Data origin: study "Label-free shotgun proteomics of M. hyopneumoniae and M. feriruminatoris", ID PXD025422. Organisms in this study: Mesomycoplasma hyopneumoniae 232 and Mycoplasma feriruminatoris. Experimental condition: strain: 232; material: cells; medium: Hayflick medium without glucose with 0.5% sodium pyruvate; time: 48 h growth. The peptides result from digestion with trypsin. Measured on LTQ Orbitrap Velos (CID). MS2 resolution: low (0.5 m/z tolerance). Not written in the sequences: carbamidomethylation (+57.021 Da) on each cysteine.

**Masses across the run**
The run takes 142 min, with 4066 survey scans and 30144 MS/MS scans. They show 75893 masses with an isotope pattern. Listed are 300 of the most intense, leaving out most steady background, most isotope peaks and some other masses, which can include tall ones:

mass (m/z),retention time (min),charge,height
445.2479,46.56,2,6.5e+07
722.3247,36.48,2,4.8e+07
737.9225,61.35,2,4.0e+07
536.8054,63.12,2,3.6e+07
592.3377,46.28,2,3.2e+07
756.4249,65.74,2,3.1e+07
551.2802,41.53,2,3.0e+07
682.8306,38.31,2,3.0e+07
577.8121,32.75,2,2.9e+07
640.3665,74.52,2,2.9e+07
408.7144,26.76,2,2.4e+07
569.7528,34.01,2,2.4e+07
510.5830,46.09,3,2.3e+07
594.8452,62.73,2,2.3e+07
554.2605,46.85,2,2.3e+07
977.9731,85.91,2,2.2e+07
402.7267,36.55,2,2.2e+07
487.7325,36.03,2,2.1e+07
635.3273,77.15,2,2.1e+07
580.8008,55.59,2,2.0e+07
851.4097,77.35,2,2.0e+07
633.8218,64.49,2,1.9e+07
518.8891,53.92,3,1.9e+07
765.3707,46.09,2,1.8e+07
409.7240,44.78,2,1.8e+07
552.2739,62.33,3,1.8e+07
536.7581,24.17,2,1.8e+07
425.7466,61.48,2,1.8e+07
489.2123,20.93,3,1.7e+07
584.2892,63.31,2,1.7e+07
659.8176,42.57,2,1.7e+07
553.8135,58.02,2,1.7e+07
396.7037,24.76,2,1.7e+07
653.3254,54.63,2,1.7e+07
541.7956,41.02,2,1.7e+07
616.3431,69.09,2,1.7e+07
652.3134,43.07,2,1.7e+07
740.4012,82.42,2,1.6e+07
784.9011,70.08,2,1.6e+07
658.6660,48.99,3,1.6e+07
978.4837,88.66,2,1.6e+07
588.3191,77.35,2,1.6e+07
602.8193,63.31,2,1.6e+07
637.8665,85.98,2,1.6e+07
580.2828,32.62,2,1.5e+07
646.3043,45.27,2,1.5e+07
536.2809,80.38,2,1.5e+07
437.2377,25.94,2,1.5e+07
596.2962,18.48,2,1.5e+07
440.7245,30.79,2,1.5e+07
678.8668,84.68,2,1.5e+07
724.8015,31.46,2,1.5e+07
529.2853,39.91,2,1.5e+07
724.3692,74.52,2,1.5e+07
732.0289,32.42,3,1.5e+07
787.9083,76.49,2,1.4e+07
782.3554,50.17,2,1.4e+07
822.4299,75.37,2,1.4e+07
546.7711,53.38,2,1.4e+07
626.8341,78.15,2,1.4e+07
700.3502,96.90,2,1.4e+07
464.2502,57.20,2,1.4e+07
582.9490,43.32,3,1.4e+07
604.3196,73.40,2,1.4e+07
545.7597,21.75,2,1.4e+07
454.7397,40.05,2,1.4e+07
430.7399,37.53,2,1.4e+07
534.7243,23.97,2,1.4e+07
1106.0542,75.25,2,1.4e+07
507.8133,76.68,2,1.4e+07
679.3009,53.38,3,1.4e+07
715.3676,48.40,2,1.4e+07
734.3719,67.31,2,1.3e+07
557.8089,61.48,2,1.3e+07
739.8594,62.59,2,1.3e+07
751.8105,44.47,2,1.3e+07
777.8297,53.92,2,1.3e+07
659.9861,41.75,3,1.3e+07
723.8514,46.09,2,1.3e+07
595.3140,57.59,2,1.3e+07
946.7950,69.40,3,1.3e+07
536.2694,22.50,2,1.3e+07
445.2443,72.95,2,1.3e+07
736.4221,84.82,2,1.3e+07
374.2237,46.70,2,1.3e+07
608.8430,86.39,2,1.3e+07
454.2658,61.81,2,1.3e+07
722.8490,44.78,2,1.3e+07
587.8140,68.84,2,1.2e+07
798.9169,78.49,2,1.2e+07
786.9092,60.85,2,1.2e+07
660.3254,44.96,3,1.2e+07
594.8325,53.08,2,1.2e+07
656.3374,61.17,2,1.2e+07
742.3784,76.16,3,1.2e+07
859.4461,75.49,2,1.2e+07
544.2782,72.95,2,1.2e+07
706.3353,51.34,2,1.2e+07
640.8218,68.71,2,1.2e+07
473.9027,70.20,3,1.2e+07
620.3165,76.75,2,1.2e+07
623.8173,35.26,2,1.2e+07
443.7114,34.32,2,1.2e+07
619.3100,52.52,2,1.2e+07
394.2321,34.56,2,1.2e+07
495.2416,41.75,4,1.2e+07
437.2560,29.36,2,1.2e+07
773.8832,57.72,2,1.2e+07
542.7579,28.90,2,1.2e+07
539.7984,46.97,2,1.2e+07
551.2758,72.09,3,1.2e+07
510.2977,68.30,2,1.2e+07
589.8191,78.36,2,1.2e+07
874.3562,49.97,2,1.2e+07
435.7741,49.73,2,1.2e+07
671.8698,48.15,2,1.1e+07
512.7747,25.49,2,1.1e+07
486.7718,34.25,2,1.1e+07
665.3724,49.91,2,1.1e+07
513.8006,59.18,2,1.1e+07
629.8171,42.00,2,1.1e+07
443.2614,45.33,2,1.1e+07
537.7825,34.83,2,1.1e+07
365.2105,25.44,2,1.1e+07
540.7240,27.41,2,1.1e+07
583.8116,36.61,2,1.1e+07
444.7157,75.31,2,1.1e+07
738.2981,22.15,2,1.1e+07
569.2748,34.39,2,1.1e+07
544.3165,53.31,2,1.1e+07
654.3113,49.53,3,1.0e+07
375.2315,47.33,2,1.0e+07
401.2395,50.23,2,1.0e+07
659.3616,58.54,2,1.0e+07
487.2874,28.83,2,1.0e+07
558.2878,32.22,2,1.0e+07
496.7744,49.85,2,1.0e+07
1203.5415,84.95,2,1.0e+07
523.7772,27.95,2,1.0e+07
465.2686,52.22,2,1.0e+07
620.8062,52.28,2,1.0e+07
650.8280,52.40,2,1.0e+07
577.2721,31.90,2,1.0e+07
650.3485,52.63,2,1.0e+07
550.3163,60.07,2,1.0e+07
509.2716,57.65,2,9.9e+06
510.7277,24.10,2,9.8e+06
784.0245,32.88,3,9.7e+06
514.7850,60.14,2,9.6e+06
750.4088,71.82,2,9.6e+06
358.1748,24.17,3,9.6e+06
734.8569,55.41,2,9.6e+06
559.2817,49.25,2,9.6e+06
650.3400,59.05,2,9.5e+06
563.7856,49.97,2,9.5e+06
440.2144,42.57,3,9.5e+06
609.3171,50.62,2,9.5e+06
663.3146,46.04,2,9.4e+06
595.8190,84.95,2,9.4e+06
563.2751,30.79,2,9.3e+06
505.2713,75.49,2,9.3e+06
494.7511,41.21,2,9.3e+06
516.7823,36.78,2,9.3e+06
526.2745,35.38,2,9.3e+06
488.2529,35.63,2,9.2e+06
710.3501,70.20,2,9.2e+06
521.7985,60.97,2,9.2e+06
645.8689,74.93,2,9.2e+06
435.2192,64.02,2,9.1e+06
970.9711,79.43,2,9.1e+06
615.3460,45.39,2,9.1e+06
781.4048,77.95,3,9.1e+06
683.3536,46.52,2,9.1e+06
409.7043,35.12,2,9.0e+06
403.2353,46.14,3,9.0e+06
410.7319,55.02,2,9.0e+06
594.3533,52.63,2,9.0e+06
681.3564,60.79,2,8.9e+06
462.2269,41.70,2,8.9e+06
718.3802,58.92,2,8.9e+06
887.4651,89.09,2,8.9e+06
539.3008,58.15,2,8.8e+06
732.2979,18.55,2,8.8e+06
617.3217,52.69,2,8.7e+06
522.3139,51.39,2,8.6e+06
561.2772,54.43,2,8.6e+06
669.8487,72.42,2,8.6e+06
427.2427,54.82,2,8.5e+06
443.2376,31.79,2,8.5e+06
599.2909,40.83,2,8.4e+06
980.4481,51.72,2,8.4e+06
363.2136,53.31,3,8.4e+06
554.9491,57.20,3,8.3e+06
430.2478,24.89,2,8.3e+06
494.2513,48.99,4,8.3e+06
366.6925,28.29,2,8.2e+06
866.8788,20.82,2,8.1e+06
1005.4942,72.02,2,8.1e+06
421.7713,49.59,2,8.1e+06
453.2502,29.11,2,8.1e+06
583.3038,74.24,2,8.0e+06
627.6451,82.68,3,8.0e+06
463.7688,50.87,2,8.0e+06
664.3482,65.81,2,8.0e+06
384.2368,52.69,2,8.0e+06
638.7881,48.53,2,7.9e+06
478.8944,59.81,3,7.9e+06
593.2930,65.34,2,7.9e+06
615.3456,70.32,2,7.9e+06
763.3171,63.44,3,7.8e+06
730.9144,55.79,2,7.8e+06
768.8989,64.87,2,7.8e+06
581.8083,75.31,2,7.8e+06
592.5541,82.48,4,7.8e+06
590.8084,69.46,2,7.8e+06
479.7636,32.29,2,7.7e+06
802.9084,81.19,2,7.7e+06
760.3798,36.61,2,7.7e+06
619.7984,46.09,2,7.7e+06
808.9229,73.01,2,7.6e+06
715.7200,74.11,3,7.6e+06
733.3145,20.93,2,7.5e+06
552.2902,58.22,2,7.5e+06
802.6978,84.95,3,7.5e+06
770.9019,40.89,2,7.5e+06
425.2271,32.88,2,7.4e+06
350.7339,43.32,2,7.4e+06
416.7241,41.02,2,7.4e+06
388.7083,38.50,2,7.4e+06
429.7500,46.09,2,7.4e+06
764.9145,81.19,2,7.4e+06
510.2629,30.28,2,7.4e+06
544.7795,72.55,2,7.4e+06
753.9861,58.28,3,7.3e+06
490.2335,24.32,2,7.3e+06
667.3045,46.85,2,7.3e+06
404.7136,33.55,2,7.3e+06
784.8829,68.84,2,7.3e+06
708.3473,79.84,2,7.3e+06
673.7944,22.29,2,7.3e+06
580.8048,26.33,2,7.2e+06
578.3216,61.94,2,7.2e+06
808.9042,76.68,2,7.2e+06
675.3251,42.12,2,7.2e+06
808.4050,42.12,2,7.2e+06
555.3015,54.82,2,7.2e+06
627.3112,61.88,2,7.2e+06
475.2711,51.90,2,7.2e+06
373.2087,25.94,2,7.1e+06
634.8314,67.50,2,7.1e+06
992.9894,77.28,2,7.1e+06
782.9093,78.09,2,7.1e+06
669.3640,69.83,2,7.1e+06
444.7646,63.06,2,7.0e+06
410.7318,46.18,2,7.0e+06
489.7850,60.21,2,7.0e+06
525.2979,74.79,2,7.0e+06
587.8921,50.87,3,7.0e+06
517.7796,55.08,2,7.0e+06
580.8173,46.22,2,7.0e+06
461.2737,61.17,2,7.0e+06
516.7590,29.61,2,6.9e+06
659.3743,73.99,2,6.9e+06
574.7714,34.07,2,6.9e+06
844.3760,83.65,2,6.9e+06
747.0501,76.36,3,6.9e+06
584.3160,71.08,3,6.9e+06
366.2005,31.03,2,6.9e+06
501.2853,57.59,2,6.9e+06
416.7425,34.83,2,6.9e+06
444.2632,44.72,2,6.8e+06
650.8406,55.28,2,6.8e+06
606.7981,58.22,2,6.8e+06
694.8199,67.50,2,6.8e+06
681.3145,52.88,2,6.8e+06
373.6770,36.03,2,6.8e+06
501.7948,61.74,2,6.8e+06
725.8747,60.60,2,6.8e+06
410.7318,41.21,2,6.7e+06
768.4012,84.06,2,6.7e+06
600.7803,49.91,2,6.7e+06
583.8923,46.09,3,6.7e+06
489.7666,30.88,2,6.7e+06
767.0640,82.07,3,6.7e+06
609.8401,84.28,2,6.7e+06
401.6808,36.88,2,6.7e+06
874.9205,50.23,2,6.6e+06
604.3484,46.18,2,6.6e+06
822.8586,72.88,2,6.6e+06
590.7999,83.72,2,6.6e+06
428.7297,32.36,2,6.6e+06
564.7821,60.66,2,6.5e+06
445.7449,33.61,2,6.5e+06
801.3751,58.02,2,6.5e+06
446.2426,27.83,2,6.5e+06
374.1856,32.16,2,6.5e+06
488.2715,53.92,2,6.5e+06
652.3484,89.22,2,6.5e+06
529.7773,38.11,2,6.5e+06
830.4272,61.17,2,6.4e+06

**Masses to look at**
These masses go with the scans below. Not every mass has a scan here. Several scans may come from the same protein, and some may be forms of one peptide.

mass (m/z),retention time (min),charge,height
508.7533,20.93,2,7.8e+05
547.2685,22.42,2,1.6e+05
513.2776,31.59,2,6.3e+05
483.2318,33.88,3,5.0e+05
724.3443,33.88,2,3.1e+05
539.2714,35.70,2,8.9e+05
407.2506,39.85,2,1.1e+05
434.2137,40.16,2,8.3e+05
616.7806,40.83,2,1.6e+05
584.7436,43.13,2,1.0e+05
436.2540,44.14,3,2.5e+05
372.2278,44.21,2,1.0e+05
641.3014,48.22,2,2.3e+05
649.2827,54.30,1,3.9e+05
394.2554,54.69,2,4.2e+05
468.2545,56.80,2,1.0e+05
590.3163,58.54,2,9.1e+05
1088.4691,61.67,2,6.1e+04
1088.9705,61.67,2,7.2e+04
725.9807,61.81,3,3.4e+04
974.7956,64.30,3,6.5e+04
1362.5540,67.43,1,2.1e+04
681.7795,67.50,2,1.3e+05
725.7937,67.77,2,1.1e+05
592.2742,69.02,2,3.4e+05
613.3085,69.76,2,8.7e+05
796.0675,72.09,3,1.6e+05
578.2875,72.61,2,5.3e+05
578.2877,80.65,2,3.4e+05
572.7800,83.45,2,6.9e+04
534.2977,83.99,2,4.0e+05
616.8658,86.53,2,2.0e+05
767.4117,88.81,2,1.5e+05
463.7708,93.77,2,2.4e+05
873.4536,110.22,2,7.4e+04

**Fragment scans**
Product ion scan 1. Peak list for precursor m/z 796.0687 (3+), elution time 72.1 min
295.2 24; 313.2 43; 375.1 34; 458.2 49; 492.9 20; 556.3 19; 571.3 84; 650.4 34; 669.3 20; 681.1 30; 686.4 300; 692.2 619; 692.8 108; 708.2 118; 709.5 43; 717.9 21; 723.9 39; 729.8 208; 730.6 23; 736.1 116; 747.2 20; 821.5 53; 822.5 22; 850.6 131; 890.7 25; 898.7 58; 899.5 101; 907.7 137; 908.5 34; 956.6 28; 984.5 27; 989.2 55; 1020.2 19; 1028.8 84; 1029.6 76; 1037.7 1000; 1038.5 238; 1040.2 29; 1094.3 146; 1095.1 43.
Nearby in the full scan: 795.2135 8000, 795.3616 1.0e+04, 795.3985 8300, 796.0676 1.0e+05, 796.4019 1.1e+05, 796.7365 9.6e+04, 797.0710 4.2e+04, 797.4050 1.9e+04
Assigned peaks: 458.2 y4, 571.3 y5, 708.2 y6, 821.5 y7, 984.5 y8, 492.9 y8++, 650.4 y11++, 736.1 y13++, 850.6 y15++, 907.7 y16++, 989.2 y17++, 1037.7 y18++, 692.2 y18+++, 1094.3 y19++, 729.8 y19+++, 313.2 b3, 295.2 b3-H2O, 669.3 b6-H2O, 692.8 b13-H2O++, 1028.8 y18-H2O++ or y18-NH3++, 822.5 y7 iso1
Assignment: QALPYNTQGNSNNYLHLSVPR
P(correct): 99%

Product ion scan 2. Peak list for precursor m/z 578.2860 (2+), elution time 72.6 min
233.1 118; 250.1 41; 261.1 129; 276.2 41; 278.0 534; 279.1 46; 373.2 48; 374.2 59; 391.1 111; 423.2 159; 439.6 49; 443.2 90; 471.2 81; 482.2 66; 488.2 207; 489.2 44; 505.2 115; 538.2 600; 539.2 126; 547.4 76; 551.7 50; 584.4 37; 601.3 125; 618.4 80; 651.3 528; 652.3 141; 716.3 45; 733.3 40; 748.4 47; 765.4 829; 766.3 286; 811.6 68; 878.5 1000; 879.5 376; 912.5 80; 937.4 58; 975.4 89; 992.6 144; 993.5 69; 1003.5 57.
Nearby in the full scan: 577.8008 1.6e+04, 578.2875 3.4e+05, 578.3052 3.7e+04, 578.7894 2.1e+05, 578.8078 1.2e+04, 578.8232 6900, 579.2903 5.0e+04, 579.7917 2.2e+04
Assigned peaks: 276.2 y2, 423.2 y3, 538.2 y4, 651.3 y5, 765.4 y6, 878.5 y7, 439.6 y7++, 992.6 y8, 278.0 b2, 391.1 b3, 505.2 b4, 618.4 b5, 733.3 b6, 748.4 y6-NH3, 975.4 y8-NH3, 261.1 b2-NH3, 373.2 b3-H2O, 488.2 b4-NH3, 601.3 b5-NH3, 716.3 b6-NH3, 250.1 a2, 489.2 b4-NH3 iso1, 539.2 y4 iso1, 652.3 y5 iso1, 766.3 y6 iso1, 879.5 y7 iso1, 993.5 y8 iso1
Assignment: YNLNIDFEK
P(correct): 99%
Protein: Methionine adenosyltransferase (metK, Q600K5, Mesomycoplasma hyopneumoniae)

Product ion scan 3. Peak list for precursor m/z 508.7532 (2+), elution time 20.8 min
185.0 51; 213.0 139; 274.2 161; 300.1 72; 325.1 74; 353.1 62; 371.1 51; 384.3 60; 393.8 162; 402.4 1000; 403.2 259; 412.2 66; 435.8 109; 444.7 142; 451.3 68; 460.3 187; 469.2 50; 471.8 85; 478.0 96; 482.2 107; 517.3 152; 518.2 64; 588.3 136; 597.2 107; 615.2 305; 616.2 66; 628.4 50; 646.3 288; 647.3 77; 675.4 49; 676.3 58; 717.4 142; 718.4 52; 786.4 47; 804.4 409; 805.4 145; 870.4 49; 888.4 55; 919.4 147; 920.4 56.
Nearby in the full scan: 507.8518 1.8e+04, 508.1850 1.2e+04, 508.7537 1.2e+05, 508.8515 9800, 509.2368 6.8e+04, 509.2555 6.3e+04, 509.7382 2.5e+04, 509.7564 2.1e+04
Assigned peaks: 402.4 y3, 517.3 y4, 646.3 y5, 717.4 y6, 804.4 y7, 919.4 y8, 460.3 y8++, 213.0 b2, 300.1 b3, 371.1 b4, 615.2 b6, 870.4 b8, 435.8 b8++, 384.3 y3-H2O, 628.4 y5-H2O, 786.4 y7-H2O, 393.8 y7-H2O++, 451.3 y8-H2O++, 353.1 b4-H2O, 482.2 b5-H2O, 597.2 b6-H2O, 185.0 a2, 518.2 y4 iso1, 616.2 b6 iso1, 647.3 y5 iso1, 718.4 y6 iso1, 805.4 y7 iso1, 920.4 y8 iso1
Assignment: PDSAEDVRK
P(correct): 99%

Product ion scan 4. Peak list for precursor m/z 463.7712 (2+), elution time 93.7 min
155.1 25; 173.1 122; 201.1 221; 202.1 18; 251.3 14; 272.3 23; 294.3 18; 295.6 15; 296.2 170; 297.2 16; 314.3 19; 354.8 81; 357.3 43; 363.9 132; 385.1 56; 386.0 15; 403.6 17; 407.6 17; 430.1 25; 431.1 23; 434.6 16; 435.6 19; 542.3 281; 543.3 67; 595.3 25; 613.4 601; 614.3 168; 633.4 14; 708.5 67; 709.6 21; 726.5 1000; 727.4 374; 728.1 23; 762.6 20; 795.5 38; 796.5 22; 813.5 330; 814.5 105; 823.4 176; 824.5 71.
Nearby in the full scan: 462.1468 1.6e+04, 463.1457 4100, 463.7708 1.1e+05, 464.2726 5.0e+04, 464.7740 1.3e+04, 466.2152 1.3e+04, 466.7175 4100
Assigned peaks: 542.3 y4, 613.4 y5, 726.5 y6, 363.9 y6++, 813.5 y7, 201.1 b2, 385.1 b4, 595.3 y5-H2O, 708.5 y6-H2O, 354.8 y6-H2O++, 795.5 y7-H2O, 296.2 b3-H2O, 173.1 a2, 357.3 a4, 386.0 b4 iso1, 543.3 y4 iso1, 614.3 y5 iso1, 709.6 y6-H2O iso1, 727.4 y6 iso1, 814.5 y7 iso1
Assignment: LSLATFFK
P(correct): 99%
Protein: Uncharacterized protein mhp246 (mhp246, P0C0K2, Mesomycoplasma hyopneumoniae)

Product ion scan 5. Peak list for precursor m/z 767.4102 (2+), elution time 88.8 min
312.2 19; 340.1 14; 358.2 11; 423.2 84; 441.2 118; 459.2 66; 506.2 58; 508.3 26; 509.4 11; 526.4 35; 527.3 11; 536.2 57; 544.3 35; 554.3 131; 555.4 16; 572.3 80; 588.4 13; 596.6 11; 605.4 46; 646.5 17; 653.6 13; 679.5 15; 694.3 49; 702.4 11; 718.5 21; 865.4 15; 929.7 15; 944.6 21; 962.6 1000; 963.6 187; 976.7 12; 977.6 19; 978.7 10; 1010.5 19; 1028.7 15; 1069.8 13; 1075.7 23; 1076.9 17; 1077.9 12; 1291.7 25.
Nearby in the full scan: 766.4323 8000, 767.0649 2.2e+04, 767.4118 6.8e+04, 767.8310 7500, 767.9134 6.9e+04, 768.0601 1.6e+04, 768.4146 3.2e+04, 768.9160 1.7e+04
Assigned peaks: 506.2 y5, 605.4 y6, 718.5 y7, 962.6 y9, 1075.7 y10, 1291.7 y12, 459.2 b4, 572.3 b5, 944.6 y9-H2O, 441.2 b4-H2O, 554.3 b5-H2O, 544.3 a5, 555.4 b5-H2O iso1, 963.6 y9 iso1
Assignment: EIDTIPFLVGTSNK
P(correct): 99%
Protein: PTS EIIA type-1 domain-containing protein (mhp629, Q5ZZS8, Mesomycoplasma hyopneumoniae)

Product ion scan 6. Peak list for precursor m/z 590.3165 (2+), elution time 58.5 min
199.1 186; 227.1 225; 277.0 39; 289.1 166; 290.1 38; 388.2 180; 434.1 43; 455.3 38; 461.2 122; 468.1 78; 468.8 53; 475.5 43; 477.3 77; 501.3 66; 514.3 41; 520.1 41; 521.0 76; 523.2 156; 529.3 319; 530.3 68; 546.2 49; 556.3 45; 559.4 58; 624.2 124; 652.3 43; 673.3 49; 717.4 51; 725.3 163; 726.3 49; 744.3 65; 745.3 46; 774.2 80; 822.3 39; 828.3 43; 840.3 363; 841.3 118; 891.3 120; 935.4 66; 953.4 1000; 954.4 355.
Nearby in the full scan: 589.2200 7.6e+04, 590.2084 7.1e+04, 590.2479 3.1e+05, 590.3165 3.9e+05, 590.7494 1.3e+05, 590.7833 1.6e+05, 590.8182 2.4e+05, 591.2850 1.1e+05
Assigned peaks: 289.1 y3, 461.2 y5, 624.2 y6, 725.3 y7, 840.3 y8, 953.4 y9, 477.3 y9++, 227.1 b2, 455.3 b4, 556.3 b5, 891.3 b8, 822.3 y8-H2O, 935.4 y9-H2O, 199.1 a2, 726.3 y7 iso1, 841.3 y8 iso1, 954.4 y9 iso1
Assignment: LIIDTYGDAAK
P(correct): 99%
Protein: Methionine adenosyltransferase (metK, Q600K5, Mesomycoplasma hyopneumoniae)

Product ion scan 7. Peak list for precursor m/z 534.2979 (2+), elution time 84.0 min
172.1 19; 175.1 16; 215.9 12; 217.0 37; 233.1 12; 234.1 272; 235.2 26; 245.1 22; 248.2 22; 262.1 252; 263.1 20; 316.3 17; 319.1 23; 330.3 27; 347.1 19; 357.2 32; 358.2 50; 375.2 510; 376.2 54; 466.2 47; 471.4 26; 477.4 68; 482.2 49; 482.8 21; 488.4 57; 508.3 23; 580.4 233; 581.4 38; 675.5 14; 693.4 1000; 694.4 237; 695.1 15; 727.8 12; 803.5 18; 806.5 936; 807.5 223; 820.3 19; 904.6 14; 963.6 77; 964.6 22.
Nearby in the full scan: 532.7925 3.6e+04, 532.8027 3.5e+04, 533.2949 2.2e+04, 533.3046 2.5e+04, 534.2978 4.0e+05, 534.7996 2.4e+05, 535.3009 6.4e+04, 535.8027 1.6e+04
Assigned peaks: 248.2 y2, 319.1 y3, 466.2 y4, 580.4 y5, 693.4 y6, 806.5 y7, 477.4 y8++, 262.1 b2, 375.2 b3, 488.4 b4, 245.1 b2-NH3, 357.2 b3-H2O, 358.2 b3-NH3, 471.4 b4-NH3, 234.1 a2, 376.2 b3 iso1, 581.4 y5 iso1, 694.4 y6 iso1, 807.5 y7 iso1
Assignment: NFILNFATK
P(correct): 99%
Protein: Uncharacterized protein mhp246 (mhp246, P0C0K2, Mesomycoplasma hyopneumoniae)

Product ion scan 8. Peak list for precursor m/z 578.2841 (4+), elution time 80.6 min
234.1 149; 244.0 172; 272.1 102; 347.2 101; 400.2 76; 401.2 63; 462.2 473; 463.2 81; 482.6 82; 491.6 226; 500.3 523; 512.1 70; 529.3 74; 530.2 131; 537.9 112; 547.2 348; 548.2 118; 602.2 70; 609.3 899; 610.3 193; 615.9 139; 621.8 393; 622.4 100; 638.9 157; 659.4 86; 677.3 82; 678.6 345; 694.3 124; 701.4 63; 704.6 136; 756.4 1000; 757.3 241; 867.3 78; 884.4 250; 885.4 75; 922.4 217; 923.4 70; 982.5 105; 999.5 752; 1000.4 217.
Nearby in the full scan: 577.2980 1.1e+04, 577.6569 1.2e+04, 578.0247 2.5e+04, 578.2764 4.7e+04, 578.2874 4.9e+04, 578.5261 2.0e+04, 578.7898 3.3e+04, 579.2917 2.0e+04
Assigned peaks: -
Assignment: not identified

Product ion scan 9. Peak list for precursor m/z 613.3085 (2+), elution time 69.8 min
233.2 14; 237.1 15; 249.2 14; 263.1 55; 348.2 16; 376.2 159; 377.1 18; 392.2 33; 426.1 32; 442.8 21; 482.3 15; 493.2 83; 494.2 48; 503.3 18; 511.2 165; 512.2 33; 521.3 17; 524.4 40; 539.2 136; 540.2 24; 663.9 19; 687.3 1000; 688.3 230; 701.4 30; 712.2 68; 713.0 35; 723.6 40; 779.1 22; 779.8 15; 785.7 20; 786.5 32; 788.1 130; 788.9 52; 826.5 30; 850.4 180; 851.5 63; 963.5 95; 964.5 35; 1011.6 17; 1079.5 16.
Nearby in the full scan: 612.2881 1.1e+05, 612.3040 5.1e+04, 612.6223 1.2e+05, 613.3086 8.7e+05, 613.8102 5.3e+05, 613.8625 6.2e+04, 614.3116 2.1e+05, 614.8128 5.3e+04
Assigned peaks: 503.3 y4, 687.3 y6, 850.4 y7, 963.5 y8, 263.1 b2, 376.2 b3, 539.2 b4, 1079.5 b9, 348.2 a3, 511.2 a4, 377.1 b3 iso1, 540.2 b4 iso1, 688.3 y6 iso1, 851.5 y7 iso1, 964.5 y8 iso1
Assignment: FDLYPSNIEK
P(correct): 99%
Protein: Uncharacterized protein mhp246 (mhp246, P0C0K2, Mesomycoplasma hyopneumoniae)

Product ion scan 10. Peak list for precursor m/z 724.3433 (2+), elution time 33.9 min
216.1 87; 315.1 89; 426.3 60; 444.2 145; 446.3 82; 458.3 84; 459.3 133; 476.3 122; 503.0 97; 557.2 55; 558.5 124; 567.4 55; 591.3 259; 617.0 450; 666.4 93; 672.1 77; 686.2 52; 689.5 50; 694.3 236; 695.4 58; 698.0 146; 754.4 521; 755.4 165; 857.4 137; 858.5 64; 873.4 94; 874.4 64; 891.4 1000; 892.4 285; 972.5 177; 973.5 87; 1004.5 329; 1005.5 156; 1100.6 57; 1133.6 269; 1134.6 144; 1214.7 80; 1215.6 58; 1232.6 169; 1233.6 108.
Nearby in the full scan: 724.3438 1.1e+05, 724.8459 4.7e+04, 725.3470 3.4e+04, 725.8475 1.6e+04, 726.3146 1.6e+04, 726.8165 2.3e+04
Assigned peaks: 476.3 y4, 591.3 y5, 754.4 y6, 891.4 y7, 446.3 y7++, 1004.5 y8, 503.0 y8++, 1133.6 y9, 567.4 y9++, 1232.6 y10, 617.0 y10++, 216.1 b2, 315.1 b3, 444.2 b4, 557.2 b5, 694.3 b6, 857.4 b7, 972.5 b8, 1100.6 b9, 458.3 y4-H2O, 459.3 y4-NH3, 873.4 y7-H2O, 558.5 y9-H2O++, 426.3 b4-H2O, 666.4 a6, 1214.7 b10 or y10-H2O, 695.4 b6 iso1, 755.4 y6 iso1, 858.5 b7 iso1, 892.4 y7 iso1, 973.5 b8 iso1, 1005.5 y8 iso1, 1134.6 y9 iso1, 1233.6 y10 iso1
Assignment: SQVEIHYDQNSK
P(correct): 99%
Protein: Methionine adenosyltransferase (metK, Q600K5, Mesomycoplasma hyopneumoniae)

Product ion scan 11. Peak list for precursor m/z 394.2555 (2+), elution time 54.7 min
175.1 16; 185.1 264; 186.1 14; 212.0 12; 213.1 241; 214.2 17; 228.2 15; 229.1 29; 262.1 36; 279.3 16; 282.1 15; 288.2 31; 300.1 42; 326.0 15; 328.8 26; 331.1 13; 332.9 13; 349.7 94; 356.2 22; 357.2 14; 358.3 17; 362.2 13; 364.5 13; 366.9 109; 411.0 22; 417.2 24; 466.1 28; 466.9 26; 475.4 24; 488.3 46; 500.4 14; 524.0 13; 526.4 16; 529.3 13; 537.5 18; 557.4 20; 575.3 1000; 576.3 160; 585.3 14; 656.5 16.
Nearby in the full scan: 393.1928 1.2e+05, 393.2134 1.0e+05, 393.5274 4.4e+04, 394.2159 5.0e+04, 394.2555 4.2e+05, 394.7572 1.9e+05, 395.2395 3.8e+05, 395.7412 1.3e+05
Assigned peaks: 262.1 y2, 488.3 y4, 575.3 y5, 288.2 y5++, 213.1 b2, 300.1 b3, 557.4 y5-H2O, 328.8 y6-H2O++, 185.1 a2, 576.3 y5 iso1
Assignment: LVSLISR
P(correct): 60%
Alternatives: another sequence or form (40%)
Protein: Methionine adenosyltransferase (metK, Q600K5, Mesomycoplasma hyopneumoniae), if the peptide is right

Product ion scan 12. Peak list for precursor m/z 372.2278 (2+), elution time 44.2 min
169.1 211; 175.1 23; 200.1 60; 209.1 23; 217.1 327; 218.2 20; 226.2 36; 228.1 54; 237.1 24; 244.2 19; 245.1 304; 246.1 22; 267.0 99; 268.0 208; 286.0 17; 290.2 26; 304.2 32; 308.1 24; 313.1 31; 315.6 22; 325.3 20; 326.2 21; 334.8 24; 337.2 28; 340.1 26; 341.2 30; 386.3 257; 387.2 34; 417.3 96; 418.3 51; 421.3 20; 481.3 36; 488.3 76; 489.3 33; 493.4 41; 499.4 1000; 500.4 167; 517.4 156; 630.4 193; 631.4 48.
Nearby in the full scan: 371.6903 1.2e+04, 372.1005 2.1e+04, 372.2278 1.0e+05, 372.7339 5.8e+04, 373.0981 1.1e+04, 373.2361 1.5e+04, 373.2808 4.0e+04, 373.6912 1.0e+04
Assigned peaks: 386.3 y4, 499.4 y5, 630.4 y6, 245.1 b2, 200.1 y2-H2O, 340.1 b3-H2O, 217.1 a2, 387.2 y4 iso1, 500.4 y5 iso1, 631.4 y6 iso1
Assignment: IMIPAAK
P(correct): 75%
Alternatives: another sequence or form (25%)
Protein: Methionine adenosyltransferase (metK, Q600K5, Mesomycoplasma hyopneumoniae), if the peptide is right

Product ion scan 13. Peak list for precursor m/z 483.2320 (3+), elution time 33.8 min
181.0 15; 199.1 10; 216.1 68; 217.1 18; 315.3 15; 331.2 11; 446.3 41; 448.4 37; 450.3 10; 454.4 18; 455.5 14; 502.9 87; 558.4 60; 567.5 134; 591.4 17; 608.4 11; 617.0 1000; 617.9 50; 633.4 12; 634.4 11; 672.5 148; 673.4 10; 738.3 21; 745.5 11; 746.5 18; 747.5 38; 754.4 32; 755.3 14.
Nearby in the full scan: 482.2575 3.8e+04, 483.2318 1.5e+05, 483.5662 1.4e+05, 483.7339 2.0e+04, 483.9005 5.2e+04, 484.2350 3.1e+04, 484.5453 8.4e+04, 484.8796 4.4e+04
The same neutral mass as scan 10, at another charge and at about the same time. The peaks in common include scan 10's b2, y6, y7++, y8++, y9++ and y10++.
Assigned peaks: 754.4 y6, 446.3 y7++, 502.9 y8++, 567.5 y9++, 617.0 y10++, 216.1 b2, 558.4 y9-H2O++, 755.3 y6 iso1
Assignment: SQVEIHYDQNSK
P(correct): 99%
Protein: Methionine adenosyltransferase (metK, Q600K5, Mesomycoplasma hyopneumoniae)

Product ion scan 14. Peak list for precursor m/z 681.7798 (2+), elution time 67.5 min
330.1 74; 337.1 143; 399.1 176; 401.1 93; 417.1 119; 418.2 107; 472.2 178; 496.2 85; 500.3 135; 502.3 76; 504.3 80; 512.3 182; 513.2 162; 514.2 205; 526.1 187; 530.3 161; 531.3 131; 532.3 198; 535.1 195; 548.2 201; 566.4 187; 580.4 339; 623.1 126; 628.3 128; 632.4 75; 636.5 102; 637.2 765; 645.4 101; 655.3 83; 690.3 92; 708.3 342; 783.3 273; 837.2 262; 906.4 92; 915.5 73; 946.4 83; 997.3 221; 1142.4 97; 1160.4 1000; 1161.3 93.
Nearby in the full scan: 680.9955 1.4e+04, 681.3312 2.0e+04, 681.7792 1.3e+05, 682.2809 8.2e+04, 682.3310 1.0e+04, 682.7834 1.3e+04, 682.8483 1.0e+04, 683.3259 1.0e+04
Assigned peaks: 526.1 y4, 655.3 y5, 783.3 y6, 946.4 y7, 417.1 b4, 708.3 b6, 837.2 b7, 997.3 b8, 1160.4 b9, 399.1 b4-H2O, 690.3 b6-H2O, 1142.4 b9-H2O, 1161.3 b9 iso1
Assignment: SVDDYQECYLA
P(correct): 99%

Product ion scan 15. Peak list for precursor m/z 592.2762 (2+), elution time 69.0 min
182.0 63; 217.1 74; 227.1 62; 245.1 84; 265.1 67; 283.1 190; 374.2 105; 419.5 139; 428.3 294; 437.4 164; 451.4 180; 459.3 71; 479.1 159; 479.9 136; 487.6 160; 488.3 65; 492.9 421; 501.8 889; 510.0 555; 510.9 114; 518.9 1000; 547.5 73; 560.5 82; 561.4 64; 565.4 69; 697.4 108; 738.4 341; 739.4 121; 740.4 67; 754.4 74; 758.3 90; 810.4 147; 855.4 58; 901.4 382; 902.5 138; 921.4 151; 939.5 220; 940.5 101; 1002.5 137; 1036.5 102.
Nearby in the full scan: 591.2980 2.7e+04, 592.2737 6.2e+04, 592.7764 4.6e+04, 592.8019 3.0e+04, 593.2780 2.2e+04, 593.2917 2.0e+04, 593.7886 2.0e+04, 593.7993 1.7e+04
Assigned peaks: -
Assignment: no peptide assigned

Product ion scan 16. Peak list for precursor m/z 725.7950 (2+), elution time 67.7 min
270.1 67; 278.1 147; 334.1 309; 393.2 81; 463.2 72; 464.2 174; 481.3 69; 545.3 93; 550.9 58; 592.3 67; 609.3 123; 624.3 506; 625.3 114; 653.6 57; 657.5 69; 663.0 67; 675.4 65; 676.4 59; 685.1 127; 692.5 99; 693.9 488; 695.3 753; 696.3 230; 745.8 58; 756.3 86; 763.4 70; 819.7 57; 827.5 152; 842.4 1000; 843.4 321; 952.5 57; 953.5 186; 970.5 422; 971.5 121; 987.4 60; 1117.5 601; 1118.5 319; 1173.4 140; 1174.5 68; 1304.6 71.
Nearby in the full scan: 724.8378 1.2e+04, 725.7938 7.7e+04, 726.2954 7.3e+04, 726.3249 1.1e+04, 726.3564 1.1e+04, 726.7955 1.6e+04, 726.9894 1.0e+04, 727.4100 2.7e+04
Assigned peaks: 278.1 y2, 393.2 y3, 464.2 y4, 624.3 y5, 695.3 y6, 842.4 y7, 970.5 y8, 1117.5 y9, 334.1 b3, 481.3 b4, 609.3 b5, 756.3 b6, 827.5 b7, 987.4 b8, 1173.4 b10, 1304.6 b11, 952.5 y8-H2O, 953.5 y8-NH3, 463.2 b4-H2O, 592.3 b5-NH3, 625.3 y5 iso1, 696.3 y6 iso1, 843.4 y7 iso1, 971.5 y8 iso1, 1118.5 y9 iso1, 1174.5 b10 iso1
Assignment: M[+15.9949]GEFQFACADMK
P(correct): 99%
Protein: Methionine adenosyltransferase (metK, Q600K5, Mesomycoplasma hyopneumoniae)

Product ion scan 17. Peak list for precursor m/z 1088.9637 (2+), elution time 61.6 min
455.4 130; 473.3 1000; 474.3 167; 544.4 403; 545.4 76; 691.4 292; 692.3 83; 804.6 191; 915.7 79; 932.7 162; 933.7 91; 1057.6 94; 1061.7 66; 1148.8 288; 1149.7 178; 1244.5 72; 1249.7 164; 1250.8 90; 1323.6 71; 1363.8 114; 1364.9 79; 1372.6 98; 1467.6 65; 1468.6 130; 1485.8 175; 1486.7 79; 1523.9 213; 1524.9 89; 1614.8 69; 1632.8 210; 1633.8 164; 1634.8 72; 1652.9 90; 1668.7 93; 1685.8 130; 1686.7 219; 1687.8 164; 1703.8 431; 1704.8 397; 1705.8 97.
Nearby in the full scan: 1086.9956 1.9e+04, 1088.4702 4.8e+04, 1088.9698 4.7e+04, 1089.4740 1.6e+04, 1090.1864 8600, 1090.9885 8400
Assigned peaks: 473.3 y5, 544.4 y6, 691.4 y7, 804.6 y8, 932.7 y9, 1061.7 y10, 1148.8 y11, 1249.7 y12, 1363.8 y13, 1523.9 y14, 1652.9 y15, 1244.5 b10, 1372.6 b11, 1485.8 b12, 1632.8 b13, 1703.8 b14, 455.4 y5-H2O, 915.7 y9-NH3, 1467.6 b12-H2O, 1468.6 b12-NH3, 1614.8 b13-H2O, 1685.8 b14-H2O, 1686.7 b14-NH3, 474.3 y5 iso1, 545.4 y6 iso1, 692.3 y7 iso1, 933.7 y9 iso1, 1149.7 y11 iso1, 1250.8 y12 iso1, 1364.9 y13 iso1, 1486.7 b12 iso1, 1524.9 y14 iso1, 1633.8 b13 iso1, 1687.8 b14-NH3 iso1, 1704.8 b14 iso1
Assignment: YEACECNTSEQIFAPATGK as its M+1 isotope
P(correct): 90%
Protein: PTS EIIA type-1 domain-containing protein (mhp629, Q5ZZS8, Mesomycoplasma hyopneumoniae)

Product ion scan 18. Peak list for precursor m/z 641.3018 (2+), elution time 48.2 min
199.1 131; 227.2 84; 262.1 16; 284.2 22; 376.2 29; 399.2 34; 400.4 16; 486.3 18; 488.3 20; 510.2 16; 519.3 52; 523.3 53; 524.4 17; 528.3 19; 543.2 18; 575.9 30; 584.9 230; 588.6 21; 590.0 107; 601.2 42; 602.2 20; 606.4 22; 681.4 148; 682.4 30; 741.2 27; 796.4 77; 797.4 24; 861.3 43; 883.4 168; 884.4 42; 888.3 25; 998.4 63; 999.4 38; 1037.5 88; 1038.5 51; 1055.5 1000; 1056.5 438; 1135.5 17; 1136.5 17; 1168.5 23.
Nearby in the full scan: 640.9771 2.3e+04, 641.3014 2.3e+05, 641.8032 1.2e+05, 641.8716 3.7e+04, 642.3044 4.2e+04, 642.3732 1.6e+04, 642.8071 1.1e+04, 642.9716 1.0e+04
Assigned peaks: 262.1 y2, 376.2 y3, 523.3 y4, 681.4 y6, 796.4 y7, 883.4 y8, 998.4 y9, 1055.5 y10, 1168.5 y11, 584.9 y11++, 227.2 b2, 284.2 b3, 399.2 b4, 486.3 b5, 601.2 b6, 1135.5 b11, 606.4 y5-H2O, 1037.5 y10-H2O, 519.3 y10-H2O++, 575.9 y11-H2O++, 741.2 b8-H2O, 888.3 b9-H2O, 199.1 a2, 524.4 y4 iso1, 602.2 b6 iso1, 682.4 y6 iso1, 797.4 y7 iso1, 884.4 y8 iso1, 999.4 y9 iso1, 1056.5 y10 iso1
Assignment: LIGDSDGTFNDK
P(correct): 99%
Protein: Uncharacterized protein mhp246 (mhp246, P0C0K2, Mesomycoplasma hyopneumoniae)

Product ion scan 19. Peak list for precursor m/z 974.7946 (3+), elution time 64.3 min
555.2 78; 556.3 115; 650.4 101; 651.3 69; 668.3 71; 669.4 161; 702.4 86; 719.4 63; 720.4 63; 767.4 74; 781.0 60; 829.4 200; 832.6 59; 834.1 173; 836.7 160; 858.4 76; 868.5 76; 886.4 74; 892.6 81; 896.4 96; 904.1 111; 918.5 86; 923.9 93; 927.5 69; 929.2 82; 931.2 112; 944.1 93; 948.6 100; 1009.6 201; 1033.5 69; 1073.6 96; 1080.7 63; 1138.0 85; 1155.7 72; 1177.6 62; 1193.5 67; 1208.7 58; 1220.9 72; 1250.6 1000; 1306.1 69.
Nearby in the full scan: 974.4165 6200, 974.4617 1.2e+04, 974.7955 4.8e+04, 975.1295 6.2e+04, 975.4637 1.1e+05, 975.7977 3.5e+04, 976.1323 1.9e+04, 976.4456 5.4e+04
Assigned peaks: -
Assignment: no confident match

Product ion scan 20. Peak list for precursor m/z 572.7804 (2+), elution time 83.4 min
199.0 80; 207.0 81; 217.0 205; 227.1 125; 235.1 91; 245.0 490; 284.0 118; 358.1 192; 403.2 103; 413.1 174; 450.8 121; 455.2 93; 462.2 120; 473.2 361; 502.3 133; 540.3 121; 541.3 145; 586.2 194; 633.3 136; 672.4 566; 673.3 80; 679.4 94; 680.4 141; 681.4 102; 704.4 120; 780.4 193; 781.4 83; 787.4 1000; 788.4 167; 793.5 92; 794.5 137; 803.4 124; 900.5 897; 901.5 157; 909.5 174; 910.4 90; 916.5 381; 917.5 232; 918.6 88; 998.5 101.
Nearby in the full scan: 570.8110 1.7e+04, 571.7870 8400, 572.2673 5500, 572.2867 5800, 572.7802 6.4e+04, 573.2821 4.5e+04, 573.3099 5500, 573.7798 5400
Assigned peaks: 462.2 y3, 672.4 y5, 787.4 y6, 900.5 y7, 450.8 y7++, 245.0 b2, 358.1 b3, 473.2 b4, 586.2 b5, 998.5 b8, 541.3 y4-H2O, 227.1 b2-H2O, 455.2 b4-H2O, 217.0 a2, 673.3 y5 iso1, 788.4 y6 iso1, 901.5 y7 iso1
Assignment: DELDLPWEK
P(correct): 99%
Protein: Methionine adenosyltransferase (metK, Q600K5, Mesomycoplasma hyopneumoniae)

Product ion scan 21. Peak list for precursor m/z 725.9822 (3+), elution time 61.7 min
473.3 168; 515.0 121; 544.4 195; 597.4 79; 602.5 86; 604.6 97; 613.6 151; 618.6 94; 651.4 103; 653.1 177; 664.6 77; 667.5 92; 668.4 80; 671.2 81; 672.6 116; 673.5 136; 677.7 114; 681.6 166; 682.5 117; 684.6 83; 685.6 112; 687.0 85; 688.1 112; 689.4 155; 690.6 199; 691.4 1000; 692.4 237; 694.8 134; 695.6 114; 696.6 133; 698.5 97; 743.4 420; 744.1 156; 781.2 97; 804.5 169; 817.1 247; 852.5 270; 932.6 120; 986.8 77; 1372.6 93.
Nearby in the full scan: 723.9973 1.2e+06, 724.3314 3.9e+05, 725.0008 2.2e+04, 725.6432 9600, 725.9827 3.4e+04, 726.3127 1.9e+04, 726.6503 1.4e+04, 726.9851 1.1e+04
Assigned peaks: 473.3 y5, 544.4 y6, 691.4 y7, 804.5 y8, 932.6 y9, 1372.6 b11, 687.0 b11++, 743.4 b12++, 817.1 b13++, 852.5 b14++, 986.8 b17++, 673.5 y13-H2O++ or y7-H2O, 692.4 y7 iso1
Assignment: YEACECNTSEQIFAPATGK
P(correct): 90%
Protein: PTS EIIA type-1 domain-containing protein (mhp629, Q5ZZS8, Mesomycoplasma hyopneumoniae)

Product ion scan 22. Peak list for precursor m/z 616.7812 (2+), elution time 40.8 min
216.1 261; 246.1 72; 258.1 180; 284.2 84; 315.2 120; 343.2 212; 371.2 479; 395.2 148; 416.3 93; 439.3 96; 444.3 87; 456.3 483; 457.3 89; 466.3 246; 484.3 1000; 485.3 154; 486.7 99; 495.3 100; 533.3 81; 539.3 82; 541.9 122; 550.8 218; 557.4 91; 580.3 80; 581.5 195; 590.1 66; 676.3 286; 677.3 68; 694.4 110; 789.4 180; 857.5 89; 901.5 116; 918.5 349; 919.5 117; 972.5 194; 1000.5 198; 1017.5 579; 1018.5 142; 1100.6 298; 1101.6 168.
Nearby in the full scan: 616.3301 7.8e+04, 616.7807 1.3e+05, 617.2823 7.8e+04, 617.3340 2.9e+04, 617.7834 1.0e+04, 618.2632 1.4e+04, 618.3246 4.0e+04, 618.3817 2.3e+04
Against scan 10, the neutral mass is about 215.12 Da lighter. The peaks in common include that scan's b2, b3, b4, b5, b6, b7, b8 and b9. Shifted by that mass, divided by the ion's charge: scan 10's y6 to 539.3 (y4 here), y7 to 676.3 (y5 here), y8 to 789.4 (y6 here), y8++ to 395.2 (y6++ here), y9 to 918.5 (y7 here).
Assigned peaks: 539.3 y4, 676.3 y5, 789.4 y6, 395.2 y6++, 918.5 y7, 1017.5 y8, 216.1 b2, 315.2 b3, 444.3 b4, 557.4 b5, 694.4 b6, 857.5 b7, 972.5 b8, 1100.6 b9, 550.8 b9++, 416.3 a4, 919.5 y7 iso1, 1018.5 y8 iso1, 1101.6 b9 iso1
Assignment: SQVEIHYDQN
P(correct): 99%
Protein: Methionine adenosyltransferase (metK, Q600K5, Mesomycoplasma hyopneumoniae)

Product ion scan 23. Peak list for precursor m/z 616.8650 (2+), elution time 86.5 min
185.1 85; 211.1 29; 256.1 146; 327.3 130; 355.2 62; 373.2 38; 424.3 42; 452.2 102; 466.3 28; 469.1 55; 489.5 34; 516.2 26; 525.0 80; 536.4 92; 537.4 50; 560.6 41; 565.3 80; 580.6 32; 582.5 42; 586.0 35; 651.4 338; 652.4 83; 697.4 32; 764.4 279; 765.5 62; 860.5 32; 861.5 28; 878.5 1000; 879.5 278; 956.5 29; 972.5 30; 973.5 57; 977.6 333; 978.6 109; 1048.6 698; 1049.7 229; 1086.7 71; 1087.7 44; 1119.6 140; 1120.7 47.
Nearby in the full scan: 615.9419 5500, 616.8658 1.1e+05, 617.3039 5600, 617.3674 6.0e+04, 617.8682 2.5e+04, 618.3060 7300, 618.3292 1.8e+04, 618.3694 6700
Assigned peaks: 373.2 y3, 536.4 y4, 651.4 y5, 764.4 y6, 878.5 y7, 977.6 y8, 489.5 y8++, 1048.6 y9, 525.0 y9++, 1119.6 y10, 185.1 b2, 256.1 b3, 469.1 b5, 582.5 b6, 697.4 b7, 973.5 b9, 1086.7 b10, 452.2 b5-NH3, 565.3 b6-NH3, 956.5 b9-NH3, 327.3 a4, 652.4 y5 iso1, 765.5 y6 iso1, 879.5 y7 iso1, 978.6 y8 iso1, 1049.7 y9 iso1, 1087.7 b10 iso1, 1120.7 y10 iso1
Assignment: IAAVNLDYLIK
P(correct): 99%
Protein: PTS EIIA type-1 domain-containing protein (mhp629, Q5ZZS8, Mesomycoplasma hyopneumoniae)

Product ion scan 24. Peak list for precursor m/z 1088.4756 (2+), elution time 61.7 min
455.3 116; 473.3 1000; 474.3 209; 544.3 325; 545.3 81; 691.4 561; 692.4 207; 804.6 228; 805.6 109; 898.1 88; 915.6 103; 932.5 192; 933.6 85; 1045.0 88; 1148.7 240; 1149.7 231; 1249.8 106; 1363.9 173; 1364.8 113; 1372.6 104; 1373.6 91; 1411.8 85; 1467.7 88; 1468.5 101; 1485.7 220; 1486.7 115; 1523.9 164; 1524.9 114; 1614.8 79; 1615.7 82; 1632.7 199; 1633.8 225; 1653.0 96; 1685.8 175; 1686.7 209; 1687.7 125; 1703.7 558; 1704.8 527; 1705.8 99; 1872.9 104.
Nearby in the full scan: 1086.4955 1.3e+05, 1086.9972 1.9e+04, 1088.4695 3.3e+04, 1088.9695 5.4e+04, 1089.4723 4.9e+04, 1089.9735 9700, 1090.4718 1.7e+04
The same neutral mass as scan 21, in a different charge state and at about the same time. Shared peaks include scan 21's b11, y5, y6, y7, y8 and y9.
Assigned peaks: 473.3 y5, 544.3 y6, 691.4 y7, 804.6 y8, 932.5 y9, 1148.7 y11, 1249.8 y12, 1363.9 y13, 1523.9 y14, 1653.0 y15, 1372.6 b11, 1485.7 b12, 1632.7 b13, 1703.7 b14, 455.3 y5-H2O, 915.6 y9-NH3, 898.1 y16-H2O++, 1467.7 b12-H2O, 1468.5 b12-NH3, 1614.8 b13-H2O, 1685.8 b14-H2O, 1686.7 b14-NH3, 474.3 y5 iso1, 545.3 y6 iso1, 692.4 y7 iso1, 805.6 y8 iso1, 933.6 y9 iso1, 1364.8 y13 iso1, 1373.6 b11 iso1, 1486.7 b12 iso1, 1524.9 y14 iso1, 1633.8 b13 iso1, 1687.7 b14-NH3 iso1, 1704.8 b14 iso1
Assignment: YEACECNTSEQIFAPATGK
P(correct): 90%
Protein: PTS EIIA type-1 domain-containing protein (mhp629, Q5ZZS8, Mesomycoplasma hyopneumoniae)

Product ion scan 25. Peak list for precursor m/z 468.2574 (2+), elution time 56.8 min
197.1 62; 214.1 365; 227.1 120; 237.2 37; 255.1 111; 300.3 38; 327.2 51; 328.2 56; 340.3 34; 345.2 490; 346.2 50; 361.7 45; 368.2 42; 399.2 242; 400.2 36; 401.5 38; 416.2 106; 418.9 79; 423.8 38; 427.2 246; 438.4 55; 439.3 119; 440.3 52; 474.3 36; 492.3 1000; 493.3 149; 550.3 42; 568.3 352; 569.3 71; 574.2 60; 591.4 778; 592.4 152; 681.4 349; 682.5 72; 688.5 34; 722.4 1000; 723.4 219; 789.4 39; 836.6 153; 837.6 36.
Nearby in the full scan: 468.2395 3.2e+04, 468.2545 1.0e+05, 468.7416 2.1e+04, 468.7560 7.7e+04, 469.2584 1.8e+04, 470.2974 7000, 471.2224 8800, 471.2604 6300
Assigned peaks: 492.3 y4, 591.4 y5, 722.4 y6, 361.7 y6++, 836.6 y7, 418.9 y7++, 214.1 b2, 688.5 b6, 789.4 b7, 474.3 y4-H2O, 197.1 b2-NH3, 427.2 b4-NH3, 416.2 a4, 345.2 b3 or y3, 493.3 y4 iso1, 592.4 y5 iso1, 723.4 y6 iso1, 837.6 y7 iso1
Assignment: VNMVFPTK
P(correct): 90%
Protein: PTS EIIA type-1 domain-containing protein (mhp629, Q5ZZS8, Mesomycoplasma hyopneumoniae)

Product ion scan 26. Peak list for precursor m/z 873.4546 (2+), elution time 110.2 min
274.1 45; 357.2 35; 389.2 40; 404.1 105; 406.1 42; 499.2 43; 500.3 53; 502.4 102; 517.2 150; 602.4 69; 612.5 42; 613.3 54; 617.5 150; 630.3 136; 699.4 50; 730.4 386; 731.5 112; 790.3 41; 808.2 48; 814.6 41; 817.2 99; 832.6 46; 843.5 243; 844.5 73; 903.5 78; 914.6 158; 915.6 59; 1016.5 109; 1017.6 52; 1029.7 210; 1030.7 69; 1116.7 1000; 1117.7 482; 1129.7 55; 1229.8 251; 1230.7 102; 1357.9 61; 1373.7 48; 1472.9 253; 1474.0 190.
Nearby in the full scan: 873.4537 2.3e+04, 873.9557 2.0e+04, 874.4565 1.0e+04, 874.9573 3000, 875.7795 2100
Assigned peaks: 502.4 y4, 617.5 y5, 730.4 y6, 843.5 y7, 914.6 y8, 1029.7 y9, 1116.7 y10, 1229.8 y11, 1357.9 y12, 1472.9 y13, 817.2 y14++, 274.1 b2, 389.2 b3, 517.2 b4, 630.3 b5, 832.6 b7, 903.5 b8, 1016.5 b9, 1129.7 b10, 1373.7 b12, 499.2 b4-H2O, 500.3 b4-NH3, 612.5 b5-H2O, 613.3 b5-NH3, 699.4 b6-H2O, 602.4 a5, 731.5 y6 iso1, 844.5 y7 iso1, 915.6 y8 iso1, 1017.6 b9 iso1, 1030.7 y9 iso1, 1117.7 y10 iso1, 1230.7 y11 iso1, 1474.0 y13 iso1
Assignment: ICDQISDAILDEILK
P(correct): 99%
Protein: Methionine adenosyltransferase (metK, Q600K5, Mesomycoplasma hyopneumoniae)

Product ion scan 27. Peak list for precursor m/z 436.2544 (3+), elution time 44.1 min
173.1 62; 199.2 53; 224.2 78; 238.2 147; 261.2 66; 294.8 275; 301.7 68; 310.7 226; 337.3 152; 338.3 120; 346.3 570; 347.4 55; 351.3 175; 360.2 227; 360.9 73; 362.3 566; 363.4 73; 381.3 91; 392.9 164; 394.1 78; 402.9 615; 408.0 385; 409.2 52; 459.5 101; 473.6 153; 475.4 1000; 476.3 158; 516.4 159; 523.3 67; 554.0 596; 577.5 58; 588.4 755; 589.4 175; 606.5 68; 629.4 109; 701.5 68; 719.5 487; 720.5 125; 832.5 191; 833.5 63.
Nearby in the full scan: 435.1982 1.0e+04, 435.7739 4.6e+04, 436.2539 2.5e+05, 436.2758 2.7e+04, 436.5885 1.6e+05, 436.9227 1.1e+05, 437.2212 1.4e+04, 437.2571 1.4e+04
Assigned peaks: 261.2 y2, 362.3 y3, 473.6 b8++, 701.5 y6-NH3
Assignment: QAYLISIRTNK
P(correct): 30%
Alternatives: IFQNVVIFAQK (20%); another sequence or form (50%)

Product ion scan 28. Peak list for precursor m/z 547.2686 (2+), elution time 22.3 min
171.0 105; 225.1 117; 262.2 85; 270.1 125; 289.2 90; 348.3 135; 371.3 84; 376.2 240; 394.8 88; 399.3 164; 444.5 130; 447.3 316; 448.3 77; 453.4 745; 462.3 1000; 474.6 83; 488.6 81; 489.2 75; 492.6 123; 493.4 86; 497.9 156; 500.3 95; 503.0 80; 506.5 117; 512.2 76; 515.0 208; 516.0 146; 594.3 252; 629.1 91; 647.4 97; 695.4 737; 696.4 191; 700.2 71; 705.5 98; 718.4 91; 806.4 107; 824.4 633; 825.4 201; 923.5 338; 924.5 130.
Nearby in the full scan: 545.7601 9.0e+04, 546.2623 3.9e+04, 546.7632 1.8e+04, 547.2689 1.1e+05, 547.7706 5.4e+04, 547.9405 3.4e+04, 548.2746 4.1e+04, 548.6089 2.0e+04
Assigned peaks: 289.2 y2, 376.2 y3, 447.3 y4, 594.3 y5, 695.4 y6, 348.3 y6++, 824.4 y7, 923.5 y8, 462.3 y8++, 497.9 y9++, 171.0 b2, 270.1 b3, 399.3 b4, 500.3 b5, 647.4 b6, 718.4 b7, 453.4 y8-H2O++, 700.2 b7-H2O, 371.3 a4, 448.3 y4 iso1, 696.4 y6 iso1, 825.4 y7 iso1, 924.5 y8 iso1
Assignment: VAVETM[+15.9949]ASNR
P(correct): 99%
Protein: Methionine adenosyltransferase (metK, Q600K5, Mesomycoplasma hyopneumoniae)

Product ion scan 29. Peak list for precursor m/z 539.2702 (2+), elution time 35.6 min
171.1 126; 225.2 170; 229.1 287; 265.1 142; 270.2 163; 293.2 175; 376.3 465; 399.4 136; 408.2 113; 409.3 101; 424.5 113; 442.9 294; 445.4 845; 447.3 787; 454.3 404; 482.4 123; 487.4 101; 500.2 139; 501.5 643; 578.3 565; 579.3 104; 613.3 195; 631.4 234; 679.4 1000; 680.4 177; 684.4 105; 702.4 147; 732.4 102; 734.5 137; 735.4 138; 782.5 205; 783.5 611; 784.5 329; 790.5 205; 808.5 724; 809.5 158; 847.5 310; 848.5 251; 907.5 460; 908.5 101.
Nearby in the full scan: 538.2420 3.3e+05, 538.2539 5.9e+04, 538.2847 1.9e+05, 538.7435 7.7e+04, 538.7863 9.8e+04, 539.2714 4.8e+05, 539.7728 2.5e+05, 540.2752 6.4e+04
Relative to scan 28, this peptide measures about 16.00 Da lighter. Recurring here: that scan's b2, b3, b4, b5, y3 and y4. Moved by the same mass: scan 28's b6 to 631.4, b7 to 702.4, y5 to 578.3, y6 to 679.4, y7 to 808.5.
Assigned peaks: 376.3 y3, 447.3 y4, 578.3 y5, 679.4 y6, 808.5 y7, 907.5 y8, 454.3 y8++, 171.1 b2, 270.2 b3, 399.4 b4, 500.2 b5, 631.4 b6, 702.4 b7, 482.4 b5-H2O, 613.3 b6-H2O, 684.4 b7-H2O, 579.3 y5 iso1, 680.4 y6 iso1, 809.5 y7 iso1, 908.5 y8 iso1
Assignment: VAVETMASNR
P(correct): 99%
Protein: Methionine adenosyltransferase (metK, Q600K5, Mesomycoplasma hyopneumoniae)

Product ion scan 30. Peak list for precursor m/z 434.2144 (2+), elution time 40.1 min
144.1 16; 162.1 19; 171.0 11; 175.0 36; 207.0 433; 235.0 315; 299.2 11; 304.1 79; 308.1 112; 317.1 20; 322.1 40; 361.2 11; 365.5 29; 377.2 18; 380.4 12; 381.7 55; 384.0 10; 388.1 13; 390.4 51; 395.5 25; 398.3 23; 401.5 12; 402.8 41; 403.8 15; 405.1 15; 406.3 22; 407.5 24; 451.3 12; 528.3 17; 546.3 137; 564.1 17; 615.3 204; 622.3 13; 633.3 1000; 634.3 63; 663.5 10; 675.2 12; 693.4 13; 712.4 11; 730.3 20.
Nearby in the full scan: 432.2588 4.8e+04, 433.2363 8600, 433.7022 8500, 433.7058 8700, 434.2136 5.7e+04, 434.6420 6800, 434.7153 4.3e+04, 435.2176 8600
Assigned peaks: 175.0 y1, 546.3 y4, 633.3 y5, 317.1 y5++, 235.0 b2, 322.1 b3, 615.3 y5-H2O, 308.1 y5-H2O++, 381.7 y6-H2O++, 207.0 a2, 634.3 y5 iso1
Assignment: SFSEIER
P(correct): 99%
Protein: Uncharacterized protein mhp246 (mhp246, P0C0K2, Mesomycoplasma hyopneumoniae)

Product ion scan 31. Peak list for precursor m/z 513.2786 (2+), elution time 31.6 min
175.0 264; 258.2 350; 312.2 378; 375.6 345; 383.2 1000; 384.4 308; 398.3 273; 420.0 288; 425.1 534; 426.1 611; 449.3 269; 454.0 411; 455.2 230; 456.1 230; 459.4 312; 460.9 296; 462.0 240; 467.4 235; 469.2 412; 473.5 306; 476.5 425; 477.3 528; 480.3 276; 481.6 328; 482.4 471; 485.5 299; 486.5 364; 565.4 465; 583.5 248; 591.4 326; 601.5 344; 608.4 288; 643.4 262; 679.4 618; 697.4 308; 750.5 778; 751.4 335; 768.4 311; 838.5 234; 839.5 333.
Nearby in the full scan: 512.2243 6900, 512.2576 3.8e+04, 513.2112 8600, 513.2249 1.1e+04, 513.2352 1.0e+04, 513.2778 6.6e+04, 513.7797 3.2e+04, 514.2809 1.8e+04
Assigned peaks: -
Assignment: no peptide assigned

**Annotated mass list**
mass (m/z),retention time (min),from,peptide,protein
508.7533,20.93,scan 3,PDSAEDVRK,-
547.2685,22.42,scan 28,VAVETM[+15.9949]ASNR,metK
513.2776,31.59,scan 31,unknown,-
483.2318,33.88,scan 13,SQVEIHYDQNSK,metK
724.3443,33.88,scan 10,SQVEIHYDQNSK,metK
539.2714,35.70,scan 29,VAVETMASNR,metK
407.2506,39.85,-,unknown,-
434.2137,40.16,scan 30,SFSEIER,mhp246
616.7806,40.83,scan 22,SQVEIHYDQN,metK
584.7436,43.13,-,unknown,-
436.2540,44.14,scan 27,QAYLISIRTNK (only a guess),-
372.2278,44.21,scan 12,IMIPAAK (uncertain),"metK, if the peptide is right"
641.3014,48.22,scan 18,LIGDSDGTFNDK,mhp246
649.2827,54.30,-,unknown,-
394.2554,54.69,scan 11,LVSLISR (uncertain),"metK, if the peptide is right"
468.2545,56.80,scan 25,VNMVFPTK,mhp629
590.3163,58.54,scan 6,LIIDTYGDAAK,metK
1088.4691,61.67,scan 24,YEACECNTSEQIFAPATGK,mhp629
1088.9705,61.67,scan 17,YEACECNTSEQIFAPATGK as its M+1 isotope,mhp629
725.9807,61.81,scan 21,YEACECNTSEQIFAPATGK,mhp629
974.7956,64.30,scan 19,unknown,-
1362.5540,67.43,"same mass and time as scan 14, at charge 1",SVDDYQECYLA,-
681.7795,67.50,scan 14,SVDDYQECYLA,-
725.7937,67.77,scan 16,M[+15.9949]GEFQFACADMK,metK
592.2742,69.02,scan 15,unknown,-
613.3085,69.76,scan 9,FDLYPSNIEK,mhp246
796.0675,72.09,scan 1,QALPYNTQGNSNNYLHLSVPR,-
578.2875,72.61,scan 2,YNLNIDFEK,metK
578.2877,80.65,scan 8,unknown,-
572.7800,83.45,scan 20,DELDLPWEK,metK
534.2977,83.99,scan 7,NFILNFATK,mhp246
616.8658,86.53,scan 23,IAAVNLDYLIK,mhp629
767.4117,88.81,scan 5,EIDTIPFLVGTSNK,mhp629
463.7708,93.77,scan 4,LSLATFFK,mhp246
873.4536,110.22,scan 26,ICDQISDAILDEILK,metK

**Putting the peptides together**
- Scans 2, 6, 10, 13, 16, 20, 22, 26, 28 and 29: 8 peptides of Methionine adenosyltransferase (metK, Q600K5, Mesomycoplasma hyopneumoniae). These scans cover residues 20-34, 41-50, 148-171, 208-216, 240-250 and 357-365 of its 378 residues. Scans 11 and 12 may belong here too.
- Scans 4, 7, 9, 18 and 30: 5 peptides of Uncharacterized protein mhp246 (mhp246, P0C0K2, Mesomycoplasma hyopneumoniae). These scans cover residues 4-12, 222-231, 238-245, 277-288 and 475-481 of its 484 residues.
- Scans 5, 17, 21, 23, 24 and 25: 4 peptides of PTS EIIA type-1 domain-containing protein (mhp629, Q5ZZS8, Mesomycoplasma hyopneumoniae). These scans cover residues 32-50, 91-98, 144-154 and 184-197 of its 198 residues.